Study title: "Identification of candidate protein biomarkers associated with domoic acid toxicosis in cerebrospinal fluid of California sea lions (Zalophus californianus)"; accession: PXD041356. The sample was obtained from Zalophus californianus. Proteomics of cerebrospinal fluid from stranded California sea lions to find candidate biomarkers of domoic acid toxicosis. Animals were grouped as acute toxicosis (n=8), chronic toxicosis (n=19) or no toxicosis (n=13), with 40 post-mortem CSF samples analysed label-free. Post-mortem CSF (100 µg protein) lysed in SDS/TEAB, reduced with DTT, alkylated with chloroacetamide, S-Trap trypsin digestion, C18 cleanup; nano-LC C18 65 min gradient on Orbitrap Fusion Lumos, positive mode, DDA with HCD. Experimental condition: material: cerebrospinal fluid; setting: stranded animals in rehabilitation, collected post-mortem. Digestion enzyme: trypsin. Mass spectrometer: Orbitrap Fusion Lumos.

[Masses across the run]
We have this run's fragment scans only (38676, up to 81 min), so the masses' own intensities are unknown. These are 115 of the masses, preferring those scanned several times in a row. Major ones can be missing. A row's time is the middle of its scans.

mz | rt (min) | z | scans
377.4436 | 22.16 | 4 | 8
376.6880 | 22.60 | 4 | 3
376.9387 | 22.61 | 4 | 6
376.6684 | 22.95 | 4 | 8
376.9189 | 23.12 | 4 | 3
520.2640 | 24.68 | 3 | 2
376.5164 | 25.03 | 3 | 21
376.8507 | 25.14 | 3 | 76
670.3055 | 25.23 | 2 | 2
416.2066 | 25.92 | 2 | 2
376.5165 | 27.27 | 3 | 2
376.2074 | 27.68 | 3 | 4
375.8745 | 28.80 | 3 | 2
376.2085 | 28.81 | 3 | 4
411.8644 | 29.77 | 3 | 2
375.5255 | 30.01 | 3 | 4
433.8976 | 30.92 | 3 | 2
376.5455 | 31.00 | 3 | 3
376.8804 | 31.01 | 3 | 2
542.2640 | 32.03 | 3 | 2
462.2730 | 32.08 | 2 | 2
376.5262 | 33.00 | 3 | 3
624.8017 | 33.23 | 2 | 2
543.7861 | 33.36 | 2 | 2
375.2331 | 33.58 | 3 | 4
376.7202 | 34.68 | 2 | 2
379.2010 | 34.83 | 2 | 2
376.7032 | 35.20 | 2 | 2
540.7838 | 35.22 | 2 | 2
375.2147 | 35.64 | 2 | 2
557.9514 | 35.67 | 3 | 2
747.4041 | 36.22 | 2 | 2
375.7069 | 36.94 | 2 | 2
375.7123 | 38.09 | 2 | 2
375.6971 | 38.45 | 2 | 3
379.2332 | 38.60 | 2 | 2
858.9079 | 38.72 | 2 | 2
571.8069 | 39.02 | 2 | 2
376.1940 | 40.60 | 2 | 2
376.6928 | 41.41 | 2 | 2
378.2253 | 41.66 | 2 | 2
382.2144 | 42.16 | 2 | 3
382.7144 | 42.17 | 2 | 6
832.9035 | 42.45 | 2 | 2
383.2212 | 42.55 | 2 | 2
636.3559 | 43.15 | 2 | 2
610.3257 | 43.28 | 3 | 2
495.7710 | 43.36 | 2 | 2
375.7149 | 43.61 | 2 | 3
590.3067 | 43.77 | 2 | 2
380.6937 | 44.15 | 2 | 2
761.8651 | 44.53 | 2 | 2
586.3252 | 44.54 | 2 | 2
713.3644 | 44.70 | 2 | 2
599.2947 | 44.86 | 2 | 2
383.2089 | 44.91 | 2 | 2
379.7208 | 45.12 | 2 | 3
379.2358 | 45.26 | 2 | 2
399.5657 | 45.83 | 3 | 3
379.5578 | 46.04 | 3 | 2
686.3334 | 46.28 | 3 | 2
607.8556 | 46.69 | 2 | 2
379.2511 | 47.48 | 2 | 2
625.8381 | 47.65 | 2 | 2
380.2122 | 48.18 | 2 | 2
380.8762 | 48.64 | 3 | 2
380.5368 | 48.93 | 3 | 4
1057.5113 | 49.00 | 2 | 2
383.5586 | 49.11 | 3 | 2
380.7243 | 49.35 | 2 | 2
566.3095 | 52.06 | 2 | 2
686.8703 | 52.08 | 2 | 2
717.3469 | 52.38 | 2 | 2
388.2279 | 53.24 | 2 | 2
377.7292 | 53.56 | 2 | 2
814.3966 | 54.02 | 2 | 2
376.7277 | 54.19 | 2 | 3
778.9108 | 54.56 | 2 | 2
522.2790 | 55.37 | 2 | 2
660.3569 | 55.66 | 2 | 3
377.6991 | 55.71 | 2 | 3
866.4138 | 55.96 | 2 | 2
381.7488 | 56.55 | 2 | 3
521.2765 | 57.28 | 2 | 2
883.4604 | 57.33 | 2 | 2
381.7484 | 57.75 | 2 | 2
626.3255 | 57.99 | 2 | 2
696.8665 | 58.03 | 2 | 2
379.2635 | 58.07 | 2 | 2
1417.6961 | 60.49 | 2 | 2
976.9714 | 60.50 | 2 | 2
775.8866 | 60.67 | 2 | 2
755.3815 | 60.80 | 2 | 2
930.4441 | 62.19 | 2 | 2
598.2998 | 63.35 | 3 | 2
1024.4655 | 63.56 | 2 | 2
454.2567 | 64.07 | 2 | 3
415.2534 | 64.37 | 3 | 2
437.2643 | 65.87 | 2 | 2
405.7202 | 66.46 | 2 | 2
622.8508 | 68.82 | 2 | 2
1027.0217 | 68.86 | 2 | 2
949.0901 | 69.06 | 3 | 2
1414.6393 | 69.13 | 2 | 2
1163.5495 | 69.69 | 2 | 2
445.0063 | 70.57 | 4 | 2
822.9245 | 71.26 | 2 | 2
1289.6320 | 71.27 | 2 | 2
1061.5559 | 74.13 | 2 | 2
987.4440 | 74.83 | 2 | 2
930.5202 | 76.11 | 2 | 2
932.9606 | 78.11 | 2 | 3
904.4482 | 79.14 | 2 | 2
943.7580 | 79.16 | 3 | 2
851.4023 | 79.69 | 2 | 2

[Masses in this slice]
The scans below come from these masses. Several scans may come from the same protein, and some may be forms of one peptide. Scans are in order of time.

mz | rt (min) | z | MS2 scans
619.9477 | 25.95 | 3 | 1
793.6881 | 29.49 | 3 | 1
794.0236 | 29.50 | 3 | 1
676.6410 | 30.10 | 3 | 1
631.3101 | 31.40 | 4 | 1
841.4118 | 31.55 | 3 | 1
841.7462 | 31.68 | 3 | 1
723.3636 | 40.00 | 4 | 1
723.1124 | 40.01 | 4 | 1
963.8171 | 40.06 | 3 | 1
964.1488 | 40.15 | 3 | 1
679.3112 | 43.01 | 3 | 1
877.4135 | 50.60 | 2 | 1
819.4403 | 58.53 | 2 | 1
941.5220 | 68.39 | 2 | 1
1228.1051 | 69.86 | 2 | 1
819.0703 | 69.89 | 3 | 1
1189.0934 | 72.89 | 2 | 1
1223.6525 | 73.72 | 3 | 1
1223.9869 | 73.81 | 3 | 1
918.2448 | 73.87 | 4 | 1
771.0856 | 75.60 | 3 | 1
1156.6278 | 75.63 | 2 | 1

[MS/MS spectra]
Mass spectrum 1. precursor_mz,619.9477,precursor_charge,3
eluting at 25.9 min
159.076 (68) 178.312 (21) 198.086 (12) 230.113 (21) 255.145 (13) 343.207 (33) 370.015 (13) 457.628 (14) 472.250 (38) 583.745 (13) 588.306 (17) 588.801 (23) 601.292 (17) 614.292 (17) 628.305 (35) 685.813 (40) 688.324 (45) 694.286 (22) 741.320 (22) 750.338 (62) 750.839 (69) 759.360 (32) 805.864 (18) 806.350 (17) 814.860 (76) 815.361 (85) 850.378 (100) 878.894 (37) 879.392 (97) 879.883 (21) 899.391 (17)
Suggested sequence: TGAEEDRGPGEASEEAPR (99%)
Peaks accounted for: 159.076: b2, 230.113: b3, 255.145: y2-NH3, 343.207: y3, 472.250: y4, 601.292: y5, 628.305: y12++, 685.813: y13++, 688.324: y6, 741.320: b7-H2O, 750.338: y14++, 750.839: y14++ M+1, 759.360: y7, 806.350: y15-NH3++, 814.860: y15++, 815.361: y15++ M+1, 850.378: y16++, 878.894: y17++

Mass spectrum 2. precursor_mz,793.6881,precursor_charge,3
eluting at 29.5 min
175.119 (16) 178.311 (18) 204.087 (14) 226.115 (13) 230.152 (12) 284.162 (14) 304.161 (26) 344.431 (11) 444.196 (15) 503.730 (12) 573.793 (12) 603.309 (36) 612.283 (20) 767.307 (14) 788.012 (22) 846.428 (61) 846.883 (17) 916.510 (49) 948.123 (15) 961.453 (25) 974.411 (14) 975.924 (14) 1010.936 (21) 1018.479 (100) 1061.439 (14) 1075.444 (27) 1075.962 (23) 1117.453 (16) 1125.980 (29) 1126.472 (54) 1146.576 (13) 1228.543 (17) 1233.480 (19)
Suggested sequence: KTEAEEEEDGDKGDGSVGLEER (99%)
Peaks accounted for: 175.119: y1, 230.152: b2, 304.161: y2, 573.793: y11++, 603.309: y5, 767.307: b14++, 788.012: prec-NH3+++, 846.428: y8, 961.453: y9, 1010.936: y19++, 1018.479: y10, 1061.439: b9, 1075.444: y20++, 1117.453: y21-NH3++, 1125.980: y21++, 1126.472: y21++ M+1, 1146.576: y11, 1233.480: b11

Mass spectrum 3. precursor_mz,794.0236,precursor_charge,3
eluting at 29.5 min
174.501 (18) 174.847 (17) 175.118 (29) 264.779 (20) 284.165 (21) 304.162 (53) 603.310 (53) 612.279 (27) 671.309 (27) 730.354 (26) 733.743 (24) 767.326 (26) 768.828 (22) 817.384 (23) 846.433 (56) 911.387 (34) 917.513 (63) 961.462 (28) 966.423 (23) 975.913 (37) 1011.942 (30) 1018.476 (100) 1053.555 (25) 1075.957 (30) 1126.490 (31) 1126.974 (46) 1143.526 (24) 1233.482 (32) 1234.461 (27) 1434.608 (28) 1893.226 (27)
Suggested sequence: KTEAEEEEDGDKGDGSVGLEER selected as M+1 (90%)
Peaks accounted for: 175.118: y1, 304.162: y2, 603.310: y5, 767.326: b14++, 846.433: y8, 961.462: y9, 966.423: y18-H2O++, 1018.476: y10, 1233.482: b11

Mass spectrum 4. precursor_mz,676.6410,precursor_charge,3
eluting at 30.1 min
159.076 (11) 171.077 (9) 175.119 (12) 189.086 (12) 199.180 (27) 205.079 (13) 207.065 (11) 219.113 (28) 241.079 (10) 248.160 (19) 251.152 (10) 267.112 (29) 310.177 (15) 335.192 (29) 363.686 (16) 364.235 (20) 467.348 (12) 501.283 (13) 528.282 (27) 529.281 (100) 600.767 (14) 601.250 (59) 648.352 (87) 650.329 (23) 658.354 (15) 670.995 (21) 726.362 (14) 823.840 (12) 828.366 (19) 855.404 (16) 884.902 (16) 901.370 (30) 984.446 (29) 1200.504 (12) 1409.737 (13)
Suggested sequence: IIHEDGYSEEEC[+57.0215]KQYK (90%)
Peaks accounted for: 199.180: a2, 310.177: y2, 363.686: y5++, 364.235: b3, 600.767: y9++, 601.250: y14+++, 726.362: y5, 823.840: y13-H2O++, 855.404: y6, 901.370: y14++, 984.446: y7

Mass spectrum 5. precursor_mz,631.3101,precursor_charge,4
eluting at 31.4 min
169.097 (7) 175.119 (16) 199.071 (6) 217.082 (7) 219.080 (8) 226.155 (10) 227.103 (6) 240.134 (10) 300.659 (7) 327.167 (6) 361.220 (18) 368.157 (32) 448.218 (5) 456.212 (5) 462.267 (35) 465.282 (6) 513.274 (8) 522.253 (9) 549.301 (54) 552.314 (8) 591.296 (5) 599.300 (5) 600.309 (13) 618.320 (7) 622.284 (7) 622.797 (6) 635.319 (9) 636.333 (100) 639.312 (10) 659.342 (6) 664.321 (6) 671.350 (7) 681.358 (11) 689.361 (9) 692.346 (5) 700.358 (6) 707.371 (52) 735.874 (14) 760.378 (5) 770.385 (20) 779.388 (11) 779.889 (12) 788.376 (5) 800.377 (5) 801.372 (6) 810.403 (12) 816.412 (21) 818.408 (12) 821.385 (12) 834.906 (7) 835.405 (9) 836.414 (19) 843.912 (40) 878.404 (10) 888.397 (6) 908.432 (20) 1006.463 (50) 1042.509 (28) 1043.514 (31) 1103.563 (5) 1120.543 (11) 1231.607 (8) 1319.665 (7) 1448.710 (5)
Suggested sequence: TEHPGIGEGQPKPAASEEASSTSVR (99%)
Peaks accounted for: 169.097: int PA, 175.119: y1, 199.071: int SE-H2O, 217.082: int SE, 226.155: int PK, 240.134: int PAA, 327.167: int PAAS, 361.220: y3, 368.157: b3, 456.212: int PAASE, 462.267: y4, 465.282: int PKPAA, 549.301: y5, 552.314: int PKPAAS, 618.320: y6-H2O, 635.319: b6, 636.333: y6, 689.361: y7-H2O, 700.358: b14++, 707.371: y7, 735.874: b15++, 770.385: b16-H2O++, 779.388: b16++, 779.889: b16++ M+1, 818.408: y8-H2O, 821.385: b8, 834.906: b17-H2O++, 835.405: b17-NH3++, 836.414: y8, 843.912: b17++, 878.404: b9, 908.432: b18++, 1006.463: b10, 1231.607: b12

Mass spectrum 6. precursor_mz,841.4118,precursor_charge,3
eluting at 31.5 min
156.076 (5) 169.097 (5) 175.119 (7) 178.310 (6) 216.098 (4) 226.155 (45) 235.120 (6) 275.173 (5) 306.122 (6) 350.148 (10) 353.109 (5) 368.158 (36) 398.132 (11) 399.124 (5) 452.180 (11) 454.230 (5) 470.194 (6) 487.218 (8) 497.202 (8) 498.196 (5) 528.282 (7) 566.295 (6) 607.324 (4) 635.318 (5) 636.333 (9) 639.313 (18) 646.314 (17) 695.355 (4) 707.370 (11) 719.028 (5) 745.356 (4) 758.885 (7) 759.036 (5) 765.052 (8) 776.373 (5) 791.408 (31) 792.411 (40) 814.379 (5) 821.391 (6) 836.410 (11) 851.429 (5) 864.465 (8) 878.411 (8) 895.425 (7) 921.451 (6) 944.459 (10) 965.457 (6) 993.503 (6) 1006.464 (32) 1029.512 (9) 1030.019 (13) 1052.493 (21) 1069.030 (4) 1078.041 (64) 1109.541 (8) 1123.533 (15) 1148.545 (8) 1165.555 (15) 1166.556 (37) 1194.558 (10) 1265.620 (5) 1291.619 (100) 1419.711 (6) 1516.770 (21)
The same neutral mass as scan 5, at another charge and at about the same time. Shared peaks include that scan's b6, b8, b9, b10, y1, y6, y7 and y8.
Suggested sequence: TEHPGIGEGQPKPAASEEASSTSVR (99%)
Peaks accounted for: 169.097: int PA, 175.119: y1, 226.155: int PK, 235.120: int HP, 350.148: b3-H2O, 368.158: b3, 454.230: int PGIGE, 607.324: a6, 635.318: b6, 636.333: y6, 646.314: y13++, 707.370: y7, 719.028: y22+++, 758.885: y15++, 821.391: b8, 836.410: y8, 851.429: y17++, 878.411: b9, 944.459: y19++, 965.457: y9, 1006.464: b10, 1029.512: y21++, 1030.019: y21++ M+1, 1052.493: y10, 1069.030: y22-H2O++, 1078.041: y22++, 1123.533: y11, 1165.555: b24-H2O++, 1194.558: y12, 1291.619: y13, 1419.711: y14, 1516.770: y15

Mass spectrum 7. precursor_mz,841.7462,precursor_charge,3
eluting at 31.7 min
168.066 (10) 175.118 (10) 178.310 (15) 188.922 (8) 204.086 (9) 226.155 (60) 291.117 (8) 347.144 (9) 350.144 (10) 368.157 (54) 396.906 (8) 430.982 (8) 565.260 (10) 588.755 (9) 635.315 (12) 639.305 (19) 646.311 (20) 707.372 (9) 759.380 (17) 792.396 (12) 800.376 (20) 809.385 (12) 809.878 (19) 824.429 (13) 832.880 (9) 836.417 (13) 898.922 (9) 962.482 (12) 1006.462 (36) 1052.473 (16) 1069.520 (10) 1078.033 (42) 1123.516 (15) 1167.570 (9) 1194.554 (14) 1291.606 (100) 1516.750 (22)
Suggested sequence: TEHPGIGEGQPKPAASEEASSTSVR selected as M+1 (90%)
Peaks accounted for: 175.118: y1, 226.155: int PK, 350.144: b3-H2O, 368.157: b3, 635.315: b6, 646.311: y13++, 707.372: y7, 836.417: y8, 1006.462: b10, 1052.473: y10, 1069.520: y22-NH3++, 1078.033: y22++, 1123.516: y11, 1194.554: y12, 1291.606: y13, 1516.750: y15

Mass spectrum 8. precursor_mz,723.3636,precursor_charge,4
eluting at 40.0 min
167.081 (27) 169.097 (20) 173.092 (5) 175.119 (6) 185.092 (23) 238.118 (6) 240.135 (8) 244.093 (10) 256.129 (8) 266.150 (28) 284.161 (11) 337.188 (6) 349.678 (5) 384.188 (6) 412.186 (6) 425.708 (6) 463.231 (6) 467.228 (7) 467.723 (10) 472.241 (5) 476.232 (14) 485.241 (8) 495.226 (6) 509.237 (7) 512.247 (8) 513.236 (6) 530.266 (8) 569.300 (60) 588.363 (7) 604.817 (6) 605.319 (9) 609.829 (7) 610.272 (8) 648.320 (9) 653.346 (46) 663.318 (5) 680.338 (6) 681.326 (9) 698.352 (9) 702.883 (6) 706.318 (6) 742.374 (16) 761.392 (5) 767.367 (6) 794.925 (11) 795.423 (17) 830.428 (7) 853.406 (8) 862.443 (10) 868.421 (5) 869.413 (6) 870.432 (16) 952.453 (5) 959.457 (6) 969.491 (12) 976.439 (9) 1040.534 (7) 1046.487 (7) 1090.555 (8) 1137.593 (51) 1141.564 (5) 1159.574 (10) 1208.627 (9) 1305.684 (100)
Suggested sequence: QKGDTPASTTAGDAPSVPAPAVQHEESIK selected as M+1 (90%)
Peaks accounted for: 167.081: int PS-H2O, 169.097: int PA, 173.092: int TA, 185.092: int PS, 238.118: int PAS-H2O, 240.135: b2-NH3, 244.093: int AGD, 256.129: int PAS, 266.150: int PAP, 284.161: int PSV, 337.188: int PAPA, 349.678: b7++, 384.188: b8-H2O++, 412.186: b4-NH3, 485.241: b10-H2O++, 512.247: b5-H2O, 513.236: b5-NH3, 530.266: b5, 569.300: y10++, 604.817: y11++, 605.319: y5, 653.346: y12++, 680.338: b7-H2O, 681.326: b7-NH3, 698.352: b7, 702.883: y13++, 742.374: y6, 767.367: b8-H2O, 794.925: y15++, 795.423: y15++ M+1, 830.428: y16++, 853.406: y7-NH3, 868.421: b9-H2O, 869.413: b9-NH3, 870.432: y7, 952.453: b21-NH3++, 969.491: y8, 1040.534: y9, 1137.593: y10, 1208.627: y11, 1305.684: y12

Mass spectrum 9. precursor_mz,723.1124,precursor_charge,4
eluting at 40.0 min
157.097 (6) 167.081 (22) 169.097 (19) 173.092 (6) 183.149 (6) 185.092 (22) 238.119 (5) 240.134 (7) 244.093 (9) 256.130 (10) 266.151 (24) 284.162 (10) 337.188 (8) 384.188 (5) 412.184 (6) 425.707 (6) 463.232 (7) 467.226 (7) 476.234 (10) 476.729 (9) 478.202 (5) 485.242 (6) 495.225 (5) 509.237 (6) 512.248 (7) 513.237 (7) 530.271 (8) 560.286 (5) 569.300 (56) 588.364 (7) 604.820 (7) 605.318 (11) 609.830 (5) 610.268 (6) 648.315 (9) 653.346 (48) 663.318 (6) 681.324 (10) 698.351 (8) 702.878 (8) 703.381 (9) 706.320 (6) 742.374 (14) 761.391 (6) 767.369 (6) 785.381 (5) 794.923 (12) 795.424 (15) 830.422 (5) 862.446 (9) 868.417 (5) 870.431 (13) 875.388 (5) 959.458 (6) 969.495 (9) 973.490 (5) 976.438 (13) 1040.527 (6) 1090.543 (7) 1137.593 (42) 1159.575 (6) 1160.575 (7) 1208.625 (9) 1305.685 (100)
Suggested sequence: QKGDTPASTTAGDAPSVPAPAVQHEESIK (90%)
Peaks accounted for: 157.097: int PS-CO, 167.081: int PS-H2O, 169.097: int PA, 173.092: int TA, 185.092: int PS, 238.119: int PAS-H2O, 240.134: b2-NH3, 244.093: int AGD, 256.130: int PAS, 266.151: int PAP, 284.162: int PSV, 337.188: int PAPA, 384.188: b8-H2O++, 412.184: b4-NH3, 485.242: b10-H2O++, 512.248: b5-H2O, 513.237: b5-NH3, 560.286: y10-H2O++, 569.300: y10++, 604.820: y11++, 605.318: y5, 653.346: y12++, 681.324: b7-NH3, 698.351: b7, 702.878: y13++, 703.381: y13++ M+1, 742.374: y6, 767.369: b8-H2O, 785.381: b8, 794.923: y15++, 795.424: y15++ M+1, 868.417: b9-H2O, 870.431: y7, 969.495: y8, 1040.527: y9, 1137.593: y10, 1208.625: y11, 1305.685: y12

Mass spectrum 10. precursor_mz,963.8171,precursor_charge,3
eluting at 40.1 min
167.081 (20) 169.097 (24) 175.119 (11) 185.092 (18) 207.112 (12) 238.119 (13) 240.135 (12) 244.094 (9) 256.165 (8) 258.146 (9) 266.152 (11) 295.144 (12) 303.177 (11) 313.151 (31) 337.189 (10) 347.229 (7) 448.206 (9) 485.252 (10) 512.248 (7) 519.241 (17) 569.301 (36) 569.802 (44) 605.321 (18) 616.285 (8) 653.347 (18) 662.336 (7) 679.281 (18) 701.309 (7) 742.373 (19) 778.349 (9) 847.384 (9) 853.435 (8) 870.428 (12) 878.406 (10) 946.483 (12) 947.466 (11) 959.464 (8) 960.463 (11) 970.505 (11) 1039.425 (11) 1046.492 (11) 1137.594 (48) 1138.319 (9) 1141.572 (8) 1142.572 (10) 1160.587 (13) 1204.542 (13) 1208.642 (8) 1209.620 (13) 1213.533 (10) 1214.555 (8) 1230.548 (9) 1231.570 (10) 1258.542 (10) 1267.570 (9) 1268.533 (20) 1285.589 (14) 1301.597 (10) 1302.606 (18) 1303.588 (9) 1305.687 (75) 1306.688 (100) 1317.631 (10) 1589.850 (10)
The same neutral mass as scan 9, at another charge and at about the same time. Recurring here: scan 9's y5, y6, y7, y10, y10++, y11, y12 and y12++.
Suggested sequence: QKGDTPASTTAGDAPSVPAPAVQHEESIK (90%)
Peaks accounted for: 240.135: b2-NH3, 244.094: int AGD, 266.152: int PAP, 337.189: int PAPA, 347.229: y3, 485.252: y8++, 512.248: b5-H2O, 569.301: y10++, 569.802: y10++ M+1, 605.321: y5, 653.347: y12++, 742.373: y6, 870.428: y7, 1137.594: y10, 1208.642: y11, 1213.533: b13-NH3, 1230.548: b13, 1301.597: b14, 1305.687: y12, 1306.688: y12 M+1

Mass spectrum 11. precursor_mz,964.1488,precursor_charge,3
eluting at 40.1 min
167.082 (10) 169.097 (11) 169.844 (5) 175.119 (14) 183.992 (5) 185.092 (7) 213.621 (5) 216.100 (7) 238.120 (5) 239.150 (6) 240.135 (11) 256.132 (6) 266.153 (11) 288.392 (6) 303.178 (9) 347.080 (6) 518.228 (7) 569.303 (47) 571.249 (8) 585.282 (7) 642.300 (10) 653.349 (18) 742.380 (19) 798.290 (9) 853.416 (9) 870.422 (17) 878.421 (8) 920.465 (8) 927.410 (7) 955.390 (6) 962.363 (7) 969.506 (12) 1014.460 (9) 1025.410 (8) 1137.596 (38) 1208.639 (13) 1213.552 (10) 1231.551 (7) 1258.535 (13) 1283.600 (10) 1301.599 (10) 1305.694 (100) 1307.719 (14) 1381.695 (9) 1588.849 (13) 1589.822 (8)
Suggested sequence: QKGDTPASTTAGDAPSVPAPAVQHEESIK selected as M+1 (90%)
Peaks accounted for: 167.082: int PS-H2O, 169.097: int PA, 185.092: int PS, 238.120: int PAS-H2O, 239.150: b2-H2O, 240.135: b2-NH3, 256.132: int PAS, 266.153: int PAP, 569.303: y10++, 642.300: b14-H2O++, 653.349: y12++, 742.380: y6, 853.416: y7-NH3, 969.506: y8, 1137.596: y10, 1208.639: y11, 1213.552: b13-NH3, 1283.600: b14-H2O, 1301.599: b14, 1305.694: y12, 1588.849: y15

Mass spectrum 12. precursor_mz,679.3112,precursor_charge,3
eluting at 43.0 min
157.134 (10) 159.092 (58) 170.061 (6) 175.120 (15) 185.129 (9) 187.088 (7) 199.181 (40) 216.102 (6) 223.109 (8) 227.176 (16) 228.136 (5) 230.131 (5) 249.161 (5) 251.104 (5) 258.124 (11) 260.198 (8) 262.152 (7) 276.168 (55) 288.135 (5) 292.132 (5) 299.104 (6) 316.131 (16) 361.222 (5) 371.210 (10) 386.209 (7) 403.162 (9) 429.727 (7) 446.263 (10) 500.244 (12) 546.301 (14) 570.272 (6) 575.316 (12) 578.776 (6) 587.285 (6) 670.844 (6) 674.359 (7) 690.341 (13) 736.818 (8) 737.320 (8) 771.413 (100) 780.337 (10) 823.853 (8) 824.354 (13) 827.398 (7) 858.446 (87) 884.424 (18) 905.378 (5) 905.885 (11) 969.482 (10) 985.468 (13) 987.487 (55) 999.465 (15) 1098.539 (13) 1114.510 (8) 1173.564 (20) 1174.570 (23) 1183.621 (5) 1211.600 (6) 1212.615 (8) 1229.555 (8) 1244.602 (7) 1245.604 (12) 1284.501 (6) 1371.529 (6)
Suggested sequence: LLYSSGGEDETGHDALDTR (99%)
Peaks accounted for: 175.120: y1, 199.181: a2, 227.176: b2, 276.168: y2, 546.301: b5-H2O, 575.316: y5, 690.341: y6, 736.818: y14++, 737.320: y14++ M+1, 780.337: y15++, 823.853: y16++, 824.354: y16++ M+1, 827.398: y7, 884.424: y8, 905.378: y17++, 905.885: y17++ M+1, 985.468: y9, 1114.510: y10, 1229.555: y11

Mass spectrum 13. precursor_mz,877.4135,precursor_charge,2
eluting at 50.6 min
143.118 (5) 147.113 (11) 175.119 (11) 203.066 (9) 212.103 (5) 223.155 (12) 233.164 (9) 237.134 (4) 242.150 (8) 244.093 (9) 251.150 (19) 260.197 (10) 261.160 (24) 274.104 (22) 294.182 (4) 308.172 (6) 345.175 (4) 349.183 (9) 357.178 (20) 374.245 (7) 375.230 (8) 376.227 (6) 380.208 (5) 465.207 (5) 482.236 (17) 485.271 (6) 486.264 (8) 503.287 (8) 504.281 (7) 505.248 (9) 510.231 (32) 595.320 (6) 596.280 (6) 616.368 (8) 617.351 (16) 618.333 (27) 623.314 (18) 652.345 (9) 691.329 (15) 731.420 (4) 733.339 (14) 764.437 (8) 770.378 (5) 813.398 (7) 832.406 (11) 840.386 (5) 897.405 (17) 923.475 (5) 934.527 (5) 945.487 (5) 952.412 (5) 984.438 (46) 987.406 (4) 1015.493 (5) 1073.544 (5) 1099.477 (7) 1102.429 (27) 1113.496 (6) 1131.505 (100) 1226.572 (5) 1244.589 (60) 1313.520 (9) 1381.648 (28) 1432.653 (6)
Suggested sequence: SDAVHLFSGSQFESSR (99%)
Peaks accounted for: 175.119: y1, 203.066: b2, 223.155: int HL-CO, 233.164: int LF-CO, 237.134: int VH, 251.150: int HL, 261.160: int LF, 274.104: b3, 308.172: int AVH, 349.183: y3, 482.236: a5, 510.231: b5, 595.320: a6, 623.314: b6, 691.329: y12++, 770.378: b7, 840.386: y7, 897.405: y8, 984.438: y9, 1113.496: y10-H2O, 1131.505: y10, 1226.572: y11-H2O, 1244.589: y11, 1381.648: y12

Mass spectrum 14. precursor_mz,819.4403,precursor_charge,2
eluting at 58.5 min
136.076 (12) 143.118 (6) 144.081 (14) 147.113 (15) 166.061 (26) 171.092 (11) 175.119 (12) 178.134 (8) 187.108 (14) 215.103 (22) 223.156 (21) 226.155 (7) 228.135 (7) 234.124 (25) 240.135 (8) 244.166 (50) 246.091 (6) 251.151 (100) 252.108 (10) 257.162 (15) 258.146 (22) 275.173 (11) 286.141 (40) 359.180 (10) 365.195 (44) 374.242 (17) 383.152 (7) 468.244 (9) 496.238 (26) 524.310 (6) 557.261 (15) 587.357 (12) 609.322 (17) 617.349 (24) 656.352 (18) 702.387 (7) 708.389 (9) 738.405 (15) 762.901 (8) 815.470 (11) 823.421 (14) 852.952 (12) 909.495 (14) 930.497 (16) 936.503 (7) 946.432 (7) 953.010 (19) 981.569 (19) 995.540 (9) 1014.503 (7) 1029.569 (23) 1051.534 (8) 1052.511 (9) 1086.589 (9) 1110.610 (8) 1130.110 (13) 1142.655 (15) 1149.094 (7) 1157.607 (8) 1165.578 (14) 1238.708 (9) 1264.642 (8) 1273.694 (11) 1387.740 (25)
Suggested sequence: LHNMIVDLDNVVQK (99%)
Peaks accounted for: 147.113: y1, 187.108: int VD-CO, 215.103: int VD, 223.156: a2, 228.135: int VQ, 246.091: int NM, 251.151: b2, 257.162: y2-H2O, 258.146: y2-NH3, 275.173: y2, 359.180: int NMI, 365.195: b3, 374.242: y3, 383.152: int HNM, 468.244: a4, 496.238: b4, 587.357: y5, 609.322: b5, 702.387: y6, 708.389: b6, 762.901: y13++, 815.470: y7, 823.421: b7, 930.497: y8, 936.503: b8, 1029.569: y9, 1051.534: b9, 1142.655: y10, 1165.578: b10, 1264.642: b11, 1273.694: y11, 1387.740: y12

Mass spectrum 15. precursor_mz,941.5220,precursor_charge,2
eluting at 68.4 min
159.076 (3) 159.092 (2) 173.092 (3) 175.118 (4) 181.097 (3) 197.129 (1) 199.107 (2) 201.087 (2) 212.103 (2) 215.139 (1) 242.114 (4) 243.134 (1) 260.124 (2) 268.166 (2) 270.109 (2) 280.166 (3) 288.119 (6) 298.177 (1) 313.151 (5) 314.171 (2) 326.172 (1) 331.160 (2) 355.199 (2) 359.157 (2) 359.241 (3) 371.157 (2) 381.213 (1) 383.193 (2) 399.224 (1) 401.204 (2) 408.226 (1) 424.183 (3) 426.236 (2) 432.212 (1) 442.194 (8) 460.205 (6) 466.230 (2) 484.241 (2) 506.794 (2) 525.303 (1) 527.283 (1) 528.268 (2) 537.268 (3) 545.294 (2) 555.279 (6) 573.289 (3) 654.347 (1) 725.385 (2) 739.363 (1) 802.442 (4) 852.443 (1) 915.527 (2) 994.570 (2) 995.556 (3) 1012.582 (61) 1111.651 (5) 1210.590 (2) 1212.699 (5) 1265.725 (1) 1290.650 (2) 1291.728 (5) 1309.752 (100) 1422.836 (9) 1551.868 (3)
Suggested sequence: TASAELPTVPLGSAVEAIR (99%)
Peaks accounted for: 159.076: int AS, 173.092: b2, 175.118: y1, 181.097: int PT-H2O, 197.129: int VP, 199.107: int PT, 201.087: int AE, 215.139: int EL-CO, 242.114: b3-H2O, 243.134: int EL, 260.124: b3, 268.166: int PLG, 270.109: int SAE-H2O, 280.166: int PTV-H2O, 288.119: int SAE, 298.177: int PTV, 313.151: b4-H2O, 314.171: int AEL, 331.160: b4, 355.199: int PLGS, 359.157: int ASAE, 359.241: y3, 401.204: int SAEL, 426.236: int PLGSA, 432.212: a5, 442.194: b5-H2O, 460.205: b5, 506.794: y10++, 525.303: int PLGSAV, 545.294: a6, 555.279: b6-H2O, 573.289: b6, 802.442: y8, 852.443: b9-H2O, 915.527: y9, 994.570: y10-H2O, 995.556: y10-NH3, 1012.582: y10, 1111.651: y11, 1212.699: y12, 1291.728: y13-H2O, 1309.752: y13, 1422.836: y14, 1551.868: y15

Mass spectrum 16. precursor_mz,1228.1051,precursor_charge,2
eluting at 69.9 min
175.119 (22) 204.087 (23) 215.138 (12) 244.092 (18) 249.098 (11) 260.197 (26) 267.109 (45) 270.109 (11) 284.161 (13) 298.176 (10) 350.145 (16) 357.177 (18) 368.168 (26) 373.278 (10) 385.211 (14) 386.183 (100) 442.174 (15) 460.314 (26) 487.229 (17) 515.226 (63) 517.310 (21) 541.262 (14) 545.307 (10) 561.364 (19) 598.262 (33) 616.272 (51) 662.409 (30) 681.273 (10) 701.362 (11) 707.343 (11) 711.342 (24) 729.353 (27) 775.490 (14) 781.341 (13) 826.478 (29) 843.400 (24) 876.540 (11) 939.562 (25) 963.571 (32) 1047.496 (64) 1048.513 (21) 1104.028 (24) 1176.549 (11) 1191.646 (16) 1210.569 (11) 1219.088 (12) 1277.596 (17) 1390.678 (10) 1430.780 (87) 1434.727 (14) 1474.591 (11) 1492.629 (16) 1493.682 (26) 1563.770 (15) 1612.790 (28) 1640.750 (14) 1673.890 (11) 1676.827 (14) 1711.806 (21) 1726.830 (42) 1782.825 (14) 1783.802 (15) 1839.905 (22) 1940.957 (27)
Suggested sequence: NELMYQLEQDHDLPAILQER (80%) / NELMQYLEQDHDLPAILQER (5%)
Two adjacent residues could be the other way round.
Peaks accounted for, assuming the first: 175.119: y1, 244.092: b2, 357.177: b3, 545.307: y4, 826.478: y7, 939.562: y8, 1191.646: y10, 1219.088: prec-H2O++, 1434.727: y12, 1563.770: y13

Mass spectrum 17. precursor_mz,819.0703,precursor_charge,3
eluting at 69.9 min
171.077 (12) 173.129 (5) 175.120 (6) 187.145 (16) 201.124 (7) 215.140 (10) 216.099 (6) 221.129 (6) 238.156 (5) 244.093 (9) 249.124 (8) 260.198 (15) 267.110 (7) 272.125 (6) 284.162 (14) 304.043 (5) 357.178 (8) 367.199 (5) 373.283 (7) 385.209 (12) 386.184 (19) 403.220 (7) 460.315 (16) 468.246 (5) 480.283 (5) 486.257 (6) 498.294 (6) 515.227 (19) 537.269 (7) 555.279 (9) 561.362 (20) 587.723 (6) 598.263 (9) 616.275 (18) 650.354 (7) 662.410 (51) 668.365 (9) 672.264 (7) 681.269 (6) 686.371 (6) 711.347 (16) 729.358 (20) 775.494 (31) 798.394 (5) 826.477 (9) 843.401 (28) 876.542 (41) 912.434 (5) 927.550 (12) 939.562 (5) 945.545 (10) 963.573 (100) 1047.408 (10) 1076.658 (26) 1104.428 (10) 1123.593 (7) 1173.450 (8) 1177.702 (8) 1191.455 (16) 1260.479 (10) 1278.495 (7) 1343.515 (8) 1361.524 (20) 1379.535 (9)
Suggested sequence: NELMYQLEQDHDLPAILQER (90%)
Peaks accounted for: 175.120: y1, 216.099: a2, 244.093: b2, 357.178: b3, 826.477: y7, 939.562: y8

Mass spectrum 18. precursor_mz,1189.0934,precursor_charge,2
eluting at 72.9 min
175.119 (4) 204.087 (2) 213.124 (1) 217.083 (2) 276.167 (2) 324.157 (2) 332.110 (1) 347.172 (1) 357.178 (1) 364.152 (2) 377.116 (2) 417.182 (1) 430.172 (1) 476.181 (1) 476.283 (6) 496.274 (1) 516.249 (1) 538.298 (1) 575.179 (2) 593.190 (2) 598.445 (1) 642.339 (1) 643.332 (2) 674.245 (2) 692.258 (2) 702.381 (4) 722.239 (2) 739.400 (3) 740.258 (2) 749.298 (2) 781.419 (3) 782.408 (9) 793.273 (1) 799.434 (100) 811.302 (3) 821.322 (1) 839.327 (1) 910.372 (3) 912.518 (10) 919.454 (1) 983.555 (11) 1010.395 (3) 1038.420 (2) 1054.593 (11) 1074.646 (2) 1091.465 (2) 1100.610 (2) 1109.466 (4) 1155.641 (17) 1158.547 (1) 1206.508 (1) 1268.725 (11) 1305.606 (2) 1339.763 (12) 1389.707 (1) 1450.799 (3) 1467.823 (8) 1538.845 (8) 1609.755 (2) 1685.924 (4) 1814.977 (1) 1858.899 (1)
Suggested sequence: VSCADSEFAQALTAAIPPESLTR (99%)
Peaks accounted for: 175.119: y1, 217.083: int SE, 276.167: y2, 324.157: int PPE, 332.110: int DSE, 347.172: int FAQ, 364.152: int SEF, 377.116: int SCAD, 476.181: b5, 476.283: y4, 674.245: b7-H2O, 692.258: b7, 702.381: y6, 781.419: y7-H2O, 782.408: y7-NH3, 799.434: y7, 821.322: b8-H2O, 839.327: b8, 910.372: b9, 912.518: y8, 983.555: y9, 1038.420: b10, 1054.593: y10, 1109.466: b11, 1155.641: y11, 1268.725: y12, 1339.763: y13, 1450.799: y14-NH3, 1467.823: y14, 1685.924: y16, 1814.977: y17

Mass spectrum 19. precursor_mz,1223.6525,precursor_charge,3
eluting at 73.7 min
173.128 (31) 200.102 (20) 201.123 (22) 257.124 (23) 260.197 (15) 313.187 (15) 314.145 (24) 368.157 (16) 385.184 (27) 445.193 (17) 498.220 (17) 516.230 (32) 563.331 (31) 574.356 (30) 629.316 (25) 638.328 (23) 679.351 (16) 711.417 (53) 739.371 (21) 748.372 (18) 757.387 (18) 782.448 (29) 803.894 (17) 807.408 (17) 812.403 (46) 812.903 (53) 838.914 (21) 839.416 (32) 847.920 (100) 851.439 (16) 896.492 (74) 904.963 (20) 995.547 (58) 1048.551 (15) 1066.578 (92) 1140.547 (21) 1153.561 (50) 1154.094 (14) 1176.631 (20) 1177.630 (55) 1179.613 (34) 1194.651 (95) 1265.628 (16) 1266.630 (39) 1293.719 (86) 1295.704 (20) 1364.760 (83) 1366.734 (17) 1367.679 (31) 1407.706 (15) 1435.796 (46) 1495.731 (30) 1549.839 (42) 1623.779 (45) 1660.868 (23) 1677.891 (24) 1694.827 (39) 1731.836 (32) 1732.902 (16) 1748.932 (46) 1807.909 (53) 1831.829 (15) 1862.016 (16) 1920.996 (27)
Suggested sequence: SLEDALSQTAHITQQAIIAQNAAVQAVNAHSNILK (99%)
Peaks accounted for: 173.128: a2, 200.102: int QA, 201.123: b2, 257.124: int QQ, 260.197: y2, 313.187: int QAI, 314.145: int AQN, 385.184: int AQNA, 445.193: b4, 498.220: b5-H2O, 516.230: b5, 574.356: y5, 629.316: b6, 711.417: y6, 739.371: b14-H2O++, 748.372: b14++, 782.448: y7, 803.894: b15-NH3++, 812.403: b15++, 812.903: b15++ M+1, 838.914: b16-H2O++, 839.416: b16-NH3++, 847.920: b16++, 896.492: y8, 995.547: y9, 1153.561: b11, 1176.631: y11-H2O, 1177.630: y11-NH3, 1179.613: b23-H2O++, 1194.651: y11, 1266.630: b12, 1293.719: y12, 1364.760: y13, 1367.679: b13, 1435.796: y14, 1495.731: b14, 1549.839: y15, 1623.779: b15, 1660.868: y16-NH3, 1677.891: y16, 1694.827: b16, 1748.932: y17, 1807.909: b17, 1862.016: y18, 1920.996: b18

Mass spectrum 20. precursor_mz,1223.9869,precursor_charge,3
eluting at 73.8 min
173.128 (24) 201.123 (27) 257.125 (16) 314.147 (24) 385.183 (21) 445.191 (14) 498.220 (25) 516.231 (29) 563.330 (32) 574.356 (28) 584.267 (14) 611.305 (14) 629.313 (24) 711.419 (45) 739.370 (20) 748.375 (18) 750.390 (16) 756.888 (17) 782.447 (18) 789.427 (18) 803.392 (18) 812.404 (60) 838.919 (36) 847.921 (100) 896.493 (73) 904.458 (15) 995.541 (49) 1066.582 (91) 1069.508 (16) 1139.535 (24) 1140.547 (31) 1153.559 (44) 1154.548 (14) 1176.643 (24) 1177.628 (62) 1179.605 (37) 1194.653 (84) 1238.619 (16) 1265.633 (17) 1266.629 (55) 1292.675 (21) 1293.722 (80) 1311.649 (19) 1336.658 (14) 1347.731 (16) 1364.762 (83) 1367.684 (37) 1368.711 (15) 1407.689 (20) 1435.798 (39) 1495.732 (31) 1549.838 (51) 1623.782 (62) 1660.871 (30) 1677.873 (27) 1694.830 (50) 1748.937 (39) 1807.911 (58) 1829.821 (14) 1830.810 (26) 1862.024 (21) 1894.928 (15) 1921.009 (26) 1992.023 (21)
Suggested sequence: SLEDALSQTAHITQQAIIAQNAAVQAVNAHSNILK selected as M+1 (99%)
Peaks accounted for: 173.128: a2, 201.123: b2, 257.125: int QQ, 314.147: int AQN, 385.183: int AQNA, 445.191: b4, 498.220: b5-H2O, 516.231: b5, 574.356: y5, 611.305: b6-H2O, 629.313: b6, 711.419: y6, 739.370: b14-H2O++, 748.375: b14++, 782.447: y7, 803.392: b15-H2O++, 812.404: b15++, 838.919: b16-H2O++, 847.921: b16++, 896.493: y8, 904.458: b17++, 1066.582: y10, 1153.559: b11, 1176.643: y11-H2O, 1177.628: y11-NH3, 1179.605: b23-H2O++, 1194.653: y11, 1266.629: b12, 1293.722: y12, 1347.731: y13-NH3, 1364.762: y13, 1367.684: b13, 1435.798: y14, 1495.732: b14, 1549.838: y15, 1623.782: b15, 1660.871: y16-NH3, 1677.873: y16, 1694.830: b16, 1748.937: y17, 1807.911: b17, 1862.024: y18, 1921.009: b18, 1992.023: b19

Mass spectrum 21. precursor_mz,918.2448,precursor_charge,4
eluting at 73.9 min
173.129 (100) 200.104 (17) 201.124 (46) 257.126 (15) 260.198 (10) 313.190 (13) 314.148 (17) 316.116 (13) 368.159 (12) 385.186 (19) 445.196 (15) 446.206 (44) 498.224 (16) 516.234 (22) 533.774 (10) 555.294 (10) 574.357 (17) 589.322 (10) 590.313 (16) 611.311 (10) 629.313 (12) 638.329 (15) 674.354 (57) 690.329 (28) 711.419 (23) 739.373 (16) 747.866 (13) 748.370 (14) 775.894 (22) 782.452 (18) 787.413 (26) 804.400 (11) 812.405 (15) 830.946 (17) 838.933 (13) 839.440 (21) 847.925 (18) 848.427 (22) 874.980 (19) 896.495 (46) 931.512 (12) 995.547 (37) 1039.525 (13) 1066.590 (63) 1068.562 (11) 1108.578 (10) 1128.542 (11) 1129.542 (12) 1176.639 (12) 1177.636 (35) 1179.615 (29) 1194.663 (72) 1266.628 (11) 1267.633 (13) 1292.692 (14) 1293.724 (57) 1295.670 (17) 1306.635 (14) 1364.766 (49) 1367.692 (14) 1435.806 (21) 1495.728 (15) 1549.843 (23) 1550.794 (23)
Suggested sequence: SLEDALSQTAHITQQAIIAQNAAVQAVNAHSNILK selected as M+1 (99%)
Peaks accounted for: 173.129: a2, 200.104: int QA, 201.124: b2, 257.126: int QQ, 260.198: y2, 313.190: int QAI, 314.148: int AQN, 316.116: int EDA, 385.186: int AQNA, 445.196: b4, 498.224: b5-H2O, 516.234: b5, 574.357: y5, 589.322: y11-NH3++, 611.311: b6-H2O, 629.313: b6, 711.419: y6, 739.373: b14-H2O++, 748.370: b14++, 782.452: y7, 812.405: b15++, 830.946: y16-NH3++, 839.440: y16++, 847.925: b16++, 848.427: b16++ M+1, 874.980: y17++, 896.495: y8, 931.512: y18++, 995.547: y9, 1066.590: y10, 1108.578: b21-H2O++, 1176.639: y11-H2O, 1177.636: y11-NH3, 1179.615: b23-H2O++, 1194.663: y11, 1266.628: b12, 1267.633: b12 M+1, 1293.724: y12, 1364.766: y13, 1367.692: b13, 1435.806: y14, 1495.728: b14, 1549.843: y15

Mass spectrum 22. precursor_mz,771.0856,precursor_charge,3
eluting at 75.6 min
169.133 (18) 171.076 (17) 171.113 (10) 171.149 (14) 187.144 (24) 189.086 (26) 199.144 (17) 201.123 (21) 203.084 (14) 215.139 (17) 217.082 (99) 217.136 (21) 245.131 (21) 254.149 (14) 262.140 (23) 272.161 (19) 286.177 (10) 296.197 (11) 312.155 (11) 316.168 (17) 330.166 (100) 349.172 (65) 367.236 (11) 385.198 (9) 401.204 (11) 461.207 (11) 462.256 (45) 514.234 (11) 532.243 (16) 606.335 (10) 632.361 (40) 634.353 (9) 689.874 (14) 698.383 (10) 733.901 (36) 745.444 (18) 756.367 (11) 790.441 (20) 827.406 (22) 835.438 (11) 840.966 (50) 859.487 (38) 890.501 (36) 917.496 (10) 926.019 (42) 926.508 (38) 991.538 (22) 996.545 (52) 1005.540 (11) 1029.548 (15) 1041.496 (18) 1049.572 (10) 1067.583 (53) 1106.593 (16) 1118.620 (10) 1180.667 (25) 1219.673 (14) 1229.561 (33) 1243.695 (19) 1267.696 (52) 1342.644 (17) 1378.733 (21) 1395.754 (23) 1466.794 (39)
Suggested sequence: TDLMAVTLAQSLAHNIGIISDK (99%)
Peaks accounted for: 171.113: int AV, 187.144: int TL-CO, 189.086: a2, 201.123: int VT, 203.084: int MA, 215.139: int TL, 217.082: b2, 217.136: int LM-CO, 245.131: int LM, 254.149: int AVT-H2O, 262.140: y2, 272.161: int AVT, 286.177: int TLA, 312.155: b3-H2O, 316.168: int LMA, 330.166: b3, 349.172: y3, 461.207: b4, 462.256: y4, 514.234: b5-H2O, 532.243: b5, 632.361: y6, 634.353: y12++, 689.874: y13-NH3++, 698.383: y13++, 733.901: y14++, 745.444: y7, 790.441: y15++, 840.966: y16++, 859.487: y8, 890.501: y17++, 926.019: y18++, 991.538: y19++, 996.545: y9, 1049.572: y10-H2O, 1067.583: y10, 1180.667: y11, 1267.696: y12, 1378.733: y13-NH3, 1395.754: y13, 1466.794: y14

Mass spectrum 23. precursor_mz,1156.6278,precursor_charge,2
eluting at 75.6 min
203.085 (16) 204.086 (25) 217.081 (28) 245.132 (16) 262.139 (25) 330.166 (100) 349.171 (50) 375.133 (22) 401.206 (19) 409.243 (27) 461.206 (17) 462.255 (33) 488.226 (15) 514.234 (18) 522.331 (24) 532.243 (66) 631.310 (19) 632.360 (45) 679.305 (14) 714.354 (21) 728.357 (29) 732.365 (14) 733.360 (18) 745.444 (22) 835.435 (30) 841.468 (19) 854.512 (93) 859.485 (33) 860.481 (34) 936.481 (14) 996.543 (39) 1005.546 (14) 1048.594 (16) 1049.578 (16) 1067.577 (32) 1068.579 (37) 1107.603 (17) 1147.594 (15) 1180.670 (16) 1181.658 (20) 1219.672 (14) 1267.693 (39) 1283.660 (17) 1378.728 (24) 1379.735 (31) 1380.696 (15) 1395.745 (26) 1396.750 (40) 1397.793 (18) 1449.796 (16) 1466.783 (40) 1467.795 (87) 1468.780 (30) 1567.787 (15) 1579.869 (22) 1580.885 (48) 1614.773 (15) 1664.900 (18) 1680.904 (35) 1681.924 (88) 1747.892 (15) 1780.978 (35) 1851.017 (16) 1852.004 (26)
Suggested sequence: TDLMAVTLAQSLAHNIGIISDK selected as M+1 (95%)
Peaks accounted for: 203.085: int MA, 217.081: b2, 245.132: int LM, 262.139: y2, 330.166: b3, 349.171: y3, 461.206: b4, 462.255: y4, 514.234: b5-H2O, 532.243: b5, 631.310: b6, 632.360: y6, 714.354: b7-H2O, 732.365: b7, 745.444: y7, 841.468: y8-H2O, 859.485: y8, 860.481: y8 M+1, 996.543: y9, 1049.578: y10-H2O, 1067.577: y10, 1068.579: y10 M+1, 1147.594: prec-NH3++, 1180.670: y11, 1267.693: y12, 1378.728: y13-NH3, 1379.735: y13-NH3 M+1, 1395.745: y13, 1396.750: y13 M+1, 1466.783: y14, 1467.795: y14 M+1, 1579.869: y15, 1580.885: y15 M+1, 1680.904: y16, 1851.017: y18

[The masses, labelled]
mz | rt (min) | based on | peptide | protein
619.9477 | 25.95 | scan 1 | TGAEEDRGPGEASEEAPR | SUSD5
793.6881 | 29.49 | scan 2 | KTEAEEEEDGDKGDGSVGLEER | SUSD5
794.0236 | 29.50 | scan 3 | KTEAEEEEDGDKGDGSVGLEER selected as M+1 | SUSD5
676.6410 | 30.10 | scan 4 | IIHEDGYSEEEC[+57.0215]KQYK | GNAI3
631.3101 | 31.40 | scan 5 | TEHPGIGEGQPKPAASEEASSTSVR | IMMT
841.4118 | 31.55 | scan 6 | TEHPGIGEGQPKPAASEEASSTSVR | IMMT
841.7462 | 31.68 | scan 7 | TEHPGIGEGQPKPAASEEASSTSVR selected as M+1 | IMMT
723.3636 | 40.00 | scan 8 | QKGDTPASTTAGDAPSVPAPAVQHEESIK selected as M+1 | a variant or close relative of IMMT
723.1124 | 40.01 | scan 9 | QKGDTPASTTAGDAPSVPAPAVQHEESIK | a variant or close relative of IMMT
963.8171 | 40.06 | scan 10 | QKGDTPASTTAGDAPSVPAPAVQHEESIK | a variant or close relative of IMMT
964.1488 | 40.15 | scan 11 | QKGDTPASTTAGDAPSVPAPAVQHEESIK selected as M+1 | a variant or close relative of IMMT
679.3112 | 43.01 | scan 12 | LLYSSGGEDETGHDALDTR | ADAM22
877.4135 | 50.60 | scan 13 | SDAVHLFSGSQFESSR | ADAM22
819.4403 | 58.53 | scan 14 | LHNMIVDLDNVVQK | IMMT
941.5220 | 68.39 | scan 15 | TASAELPTVPLGSAVEAIR | IMMT
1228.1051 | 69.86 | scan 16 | NELMYQLEQDHDLPAILQER (uncertain) | DHX9, if the peptide is right
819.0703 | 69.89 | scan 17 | NELMYQLEQDHDLPAILQER | DHX9
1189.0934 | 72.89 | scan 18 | VSCADSEFAQALTAAIPPESLTR | IMMT
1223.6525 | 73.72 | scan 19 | SLEDALSQTAHITQQAIIAQNAAVQAVNAHSNILK | IMMT
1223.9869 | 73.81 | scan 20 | SLEDALSQTAHITQQAIIAQNAAVQAVNAHSNILK selected as M+1 | IMMT
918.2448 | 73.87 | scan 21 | SLEDALSQTAHITQQAIIAQNAAVQAVNAHSNILK selected as M+1 | IMMT
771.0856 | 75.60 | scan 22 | TDLMAVTLAQSLAHNIGIISDK | ADAM22
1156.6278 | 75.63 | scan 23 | TDLMAVTLAQSLAHNIGIISDK selected as M+1 | ADAM22

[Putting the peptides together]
- Scans 1, 2 and 3: 2 peptides of Sushi domain-containing protein 5 (SUSD5, A0A6J2CFU9). These scans cover residues 222-239 and 376-397 of its 623 residues.
- Scans 5, 6, 7, 8, 9, 10, 11, 14, 15, 18, 19, 20 and 21: 6 peptides of MICOS complex subunit MIC60 (IMMT, A0A6J2FD33) or of its close relatives.
- Scans 12, 13, 22 and 23: 3 peptides of Disintegrin and metalloproteinase domain-containing protein 22 isoform X1 (ADAM22, A0A6J2BD20). These scans cover residues 55-73, 324-339 and 363-384 of its 1011 residues.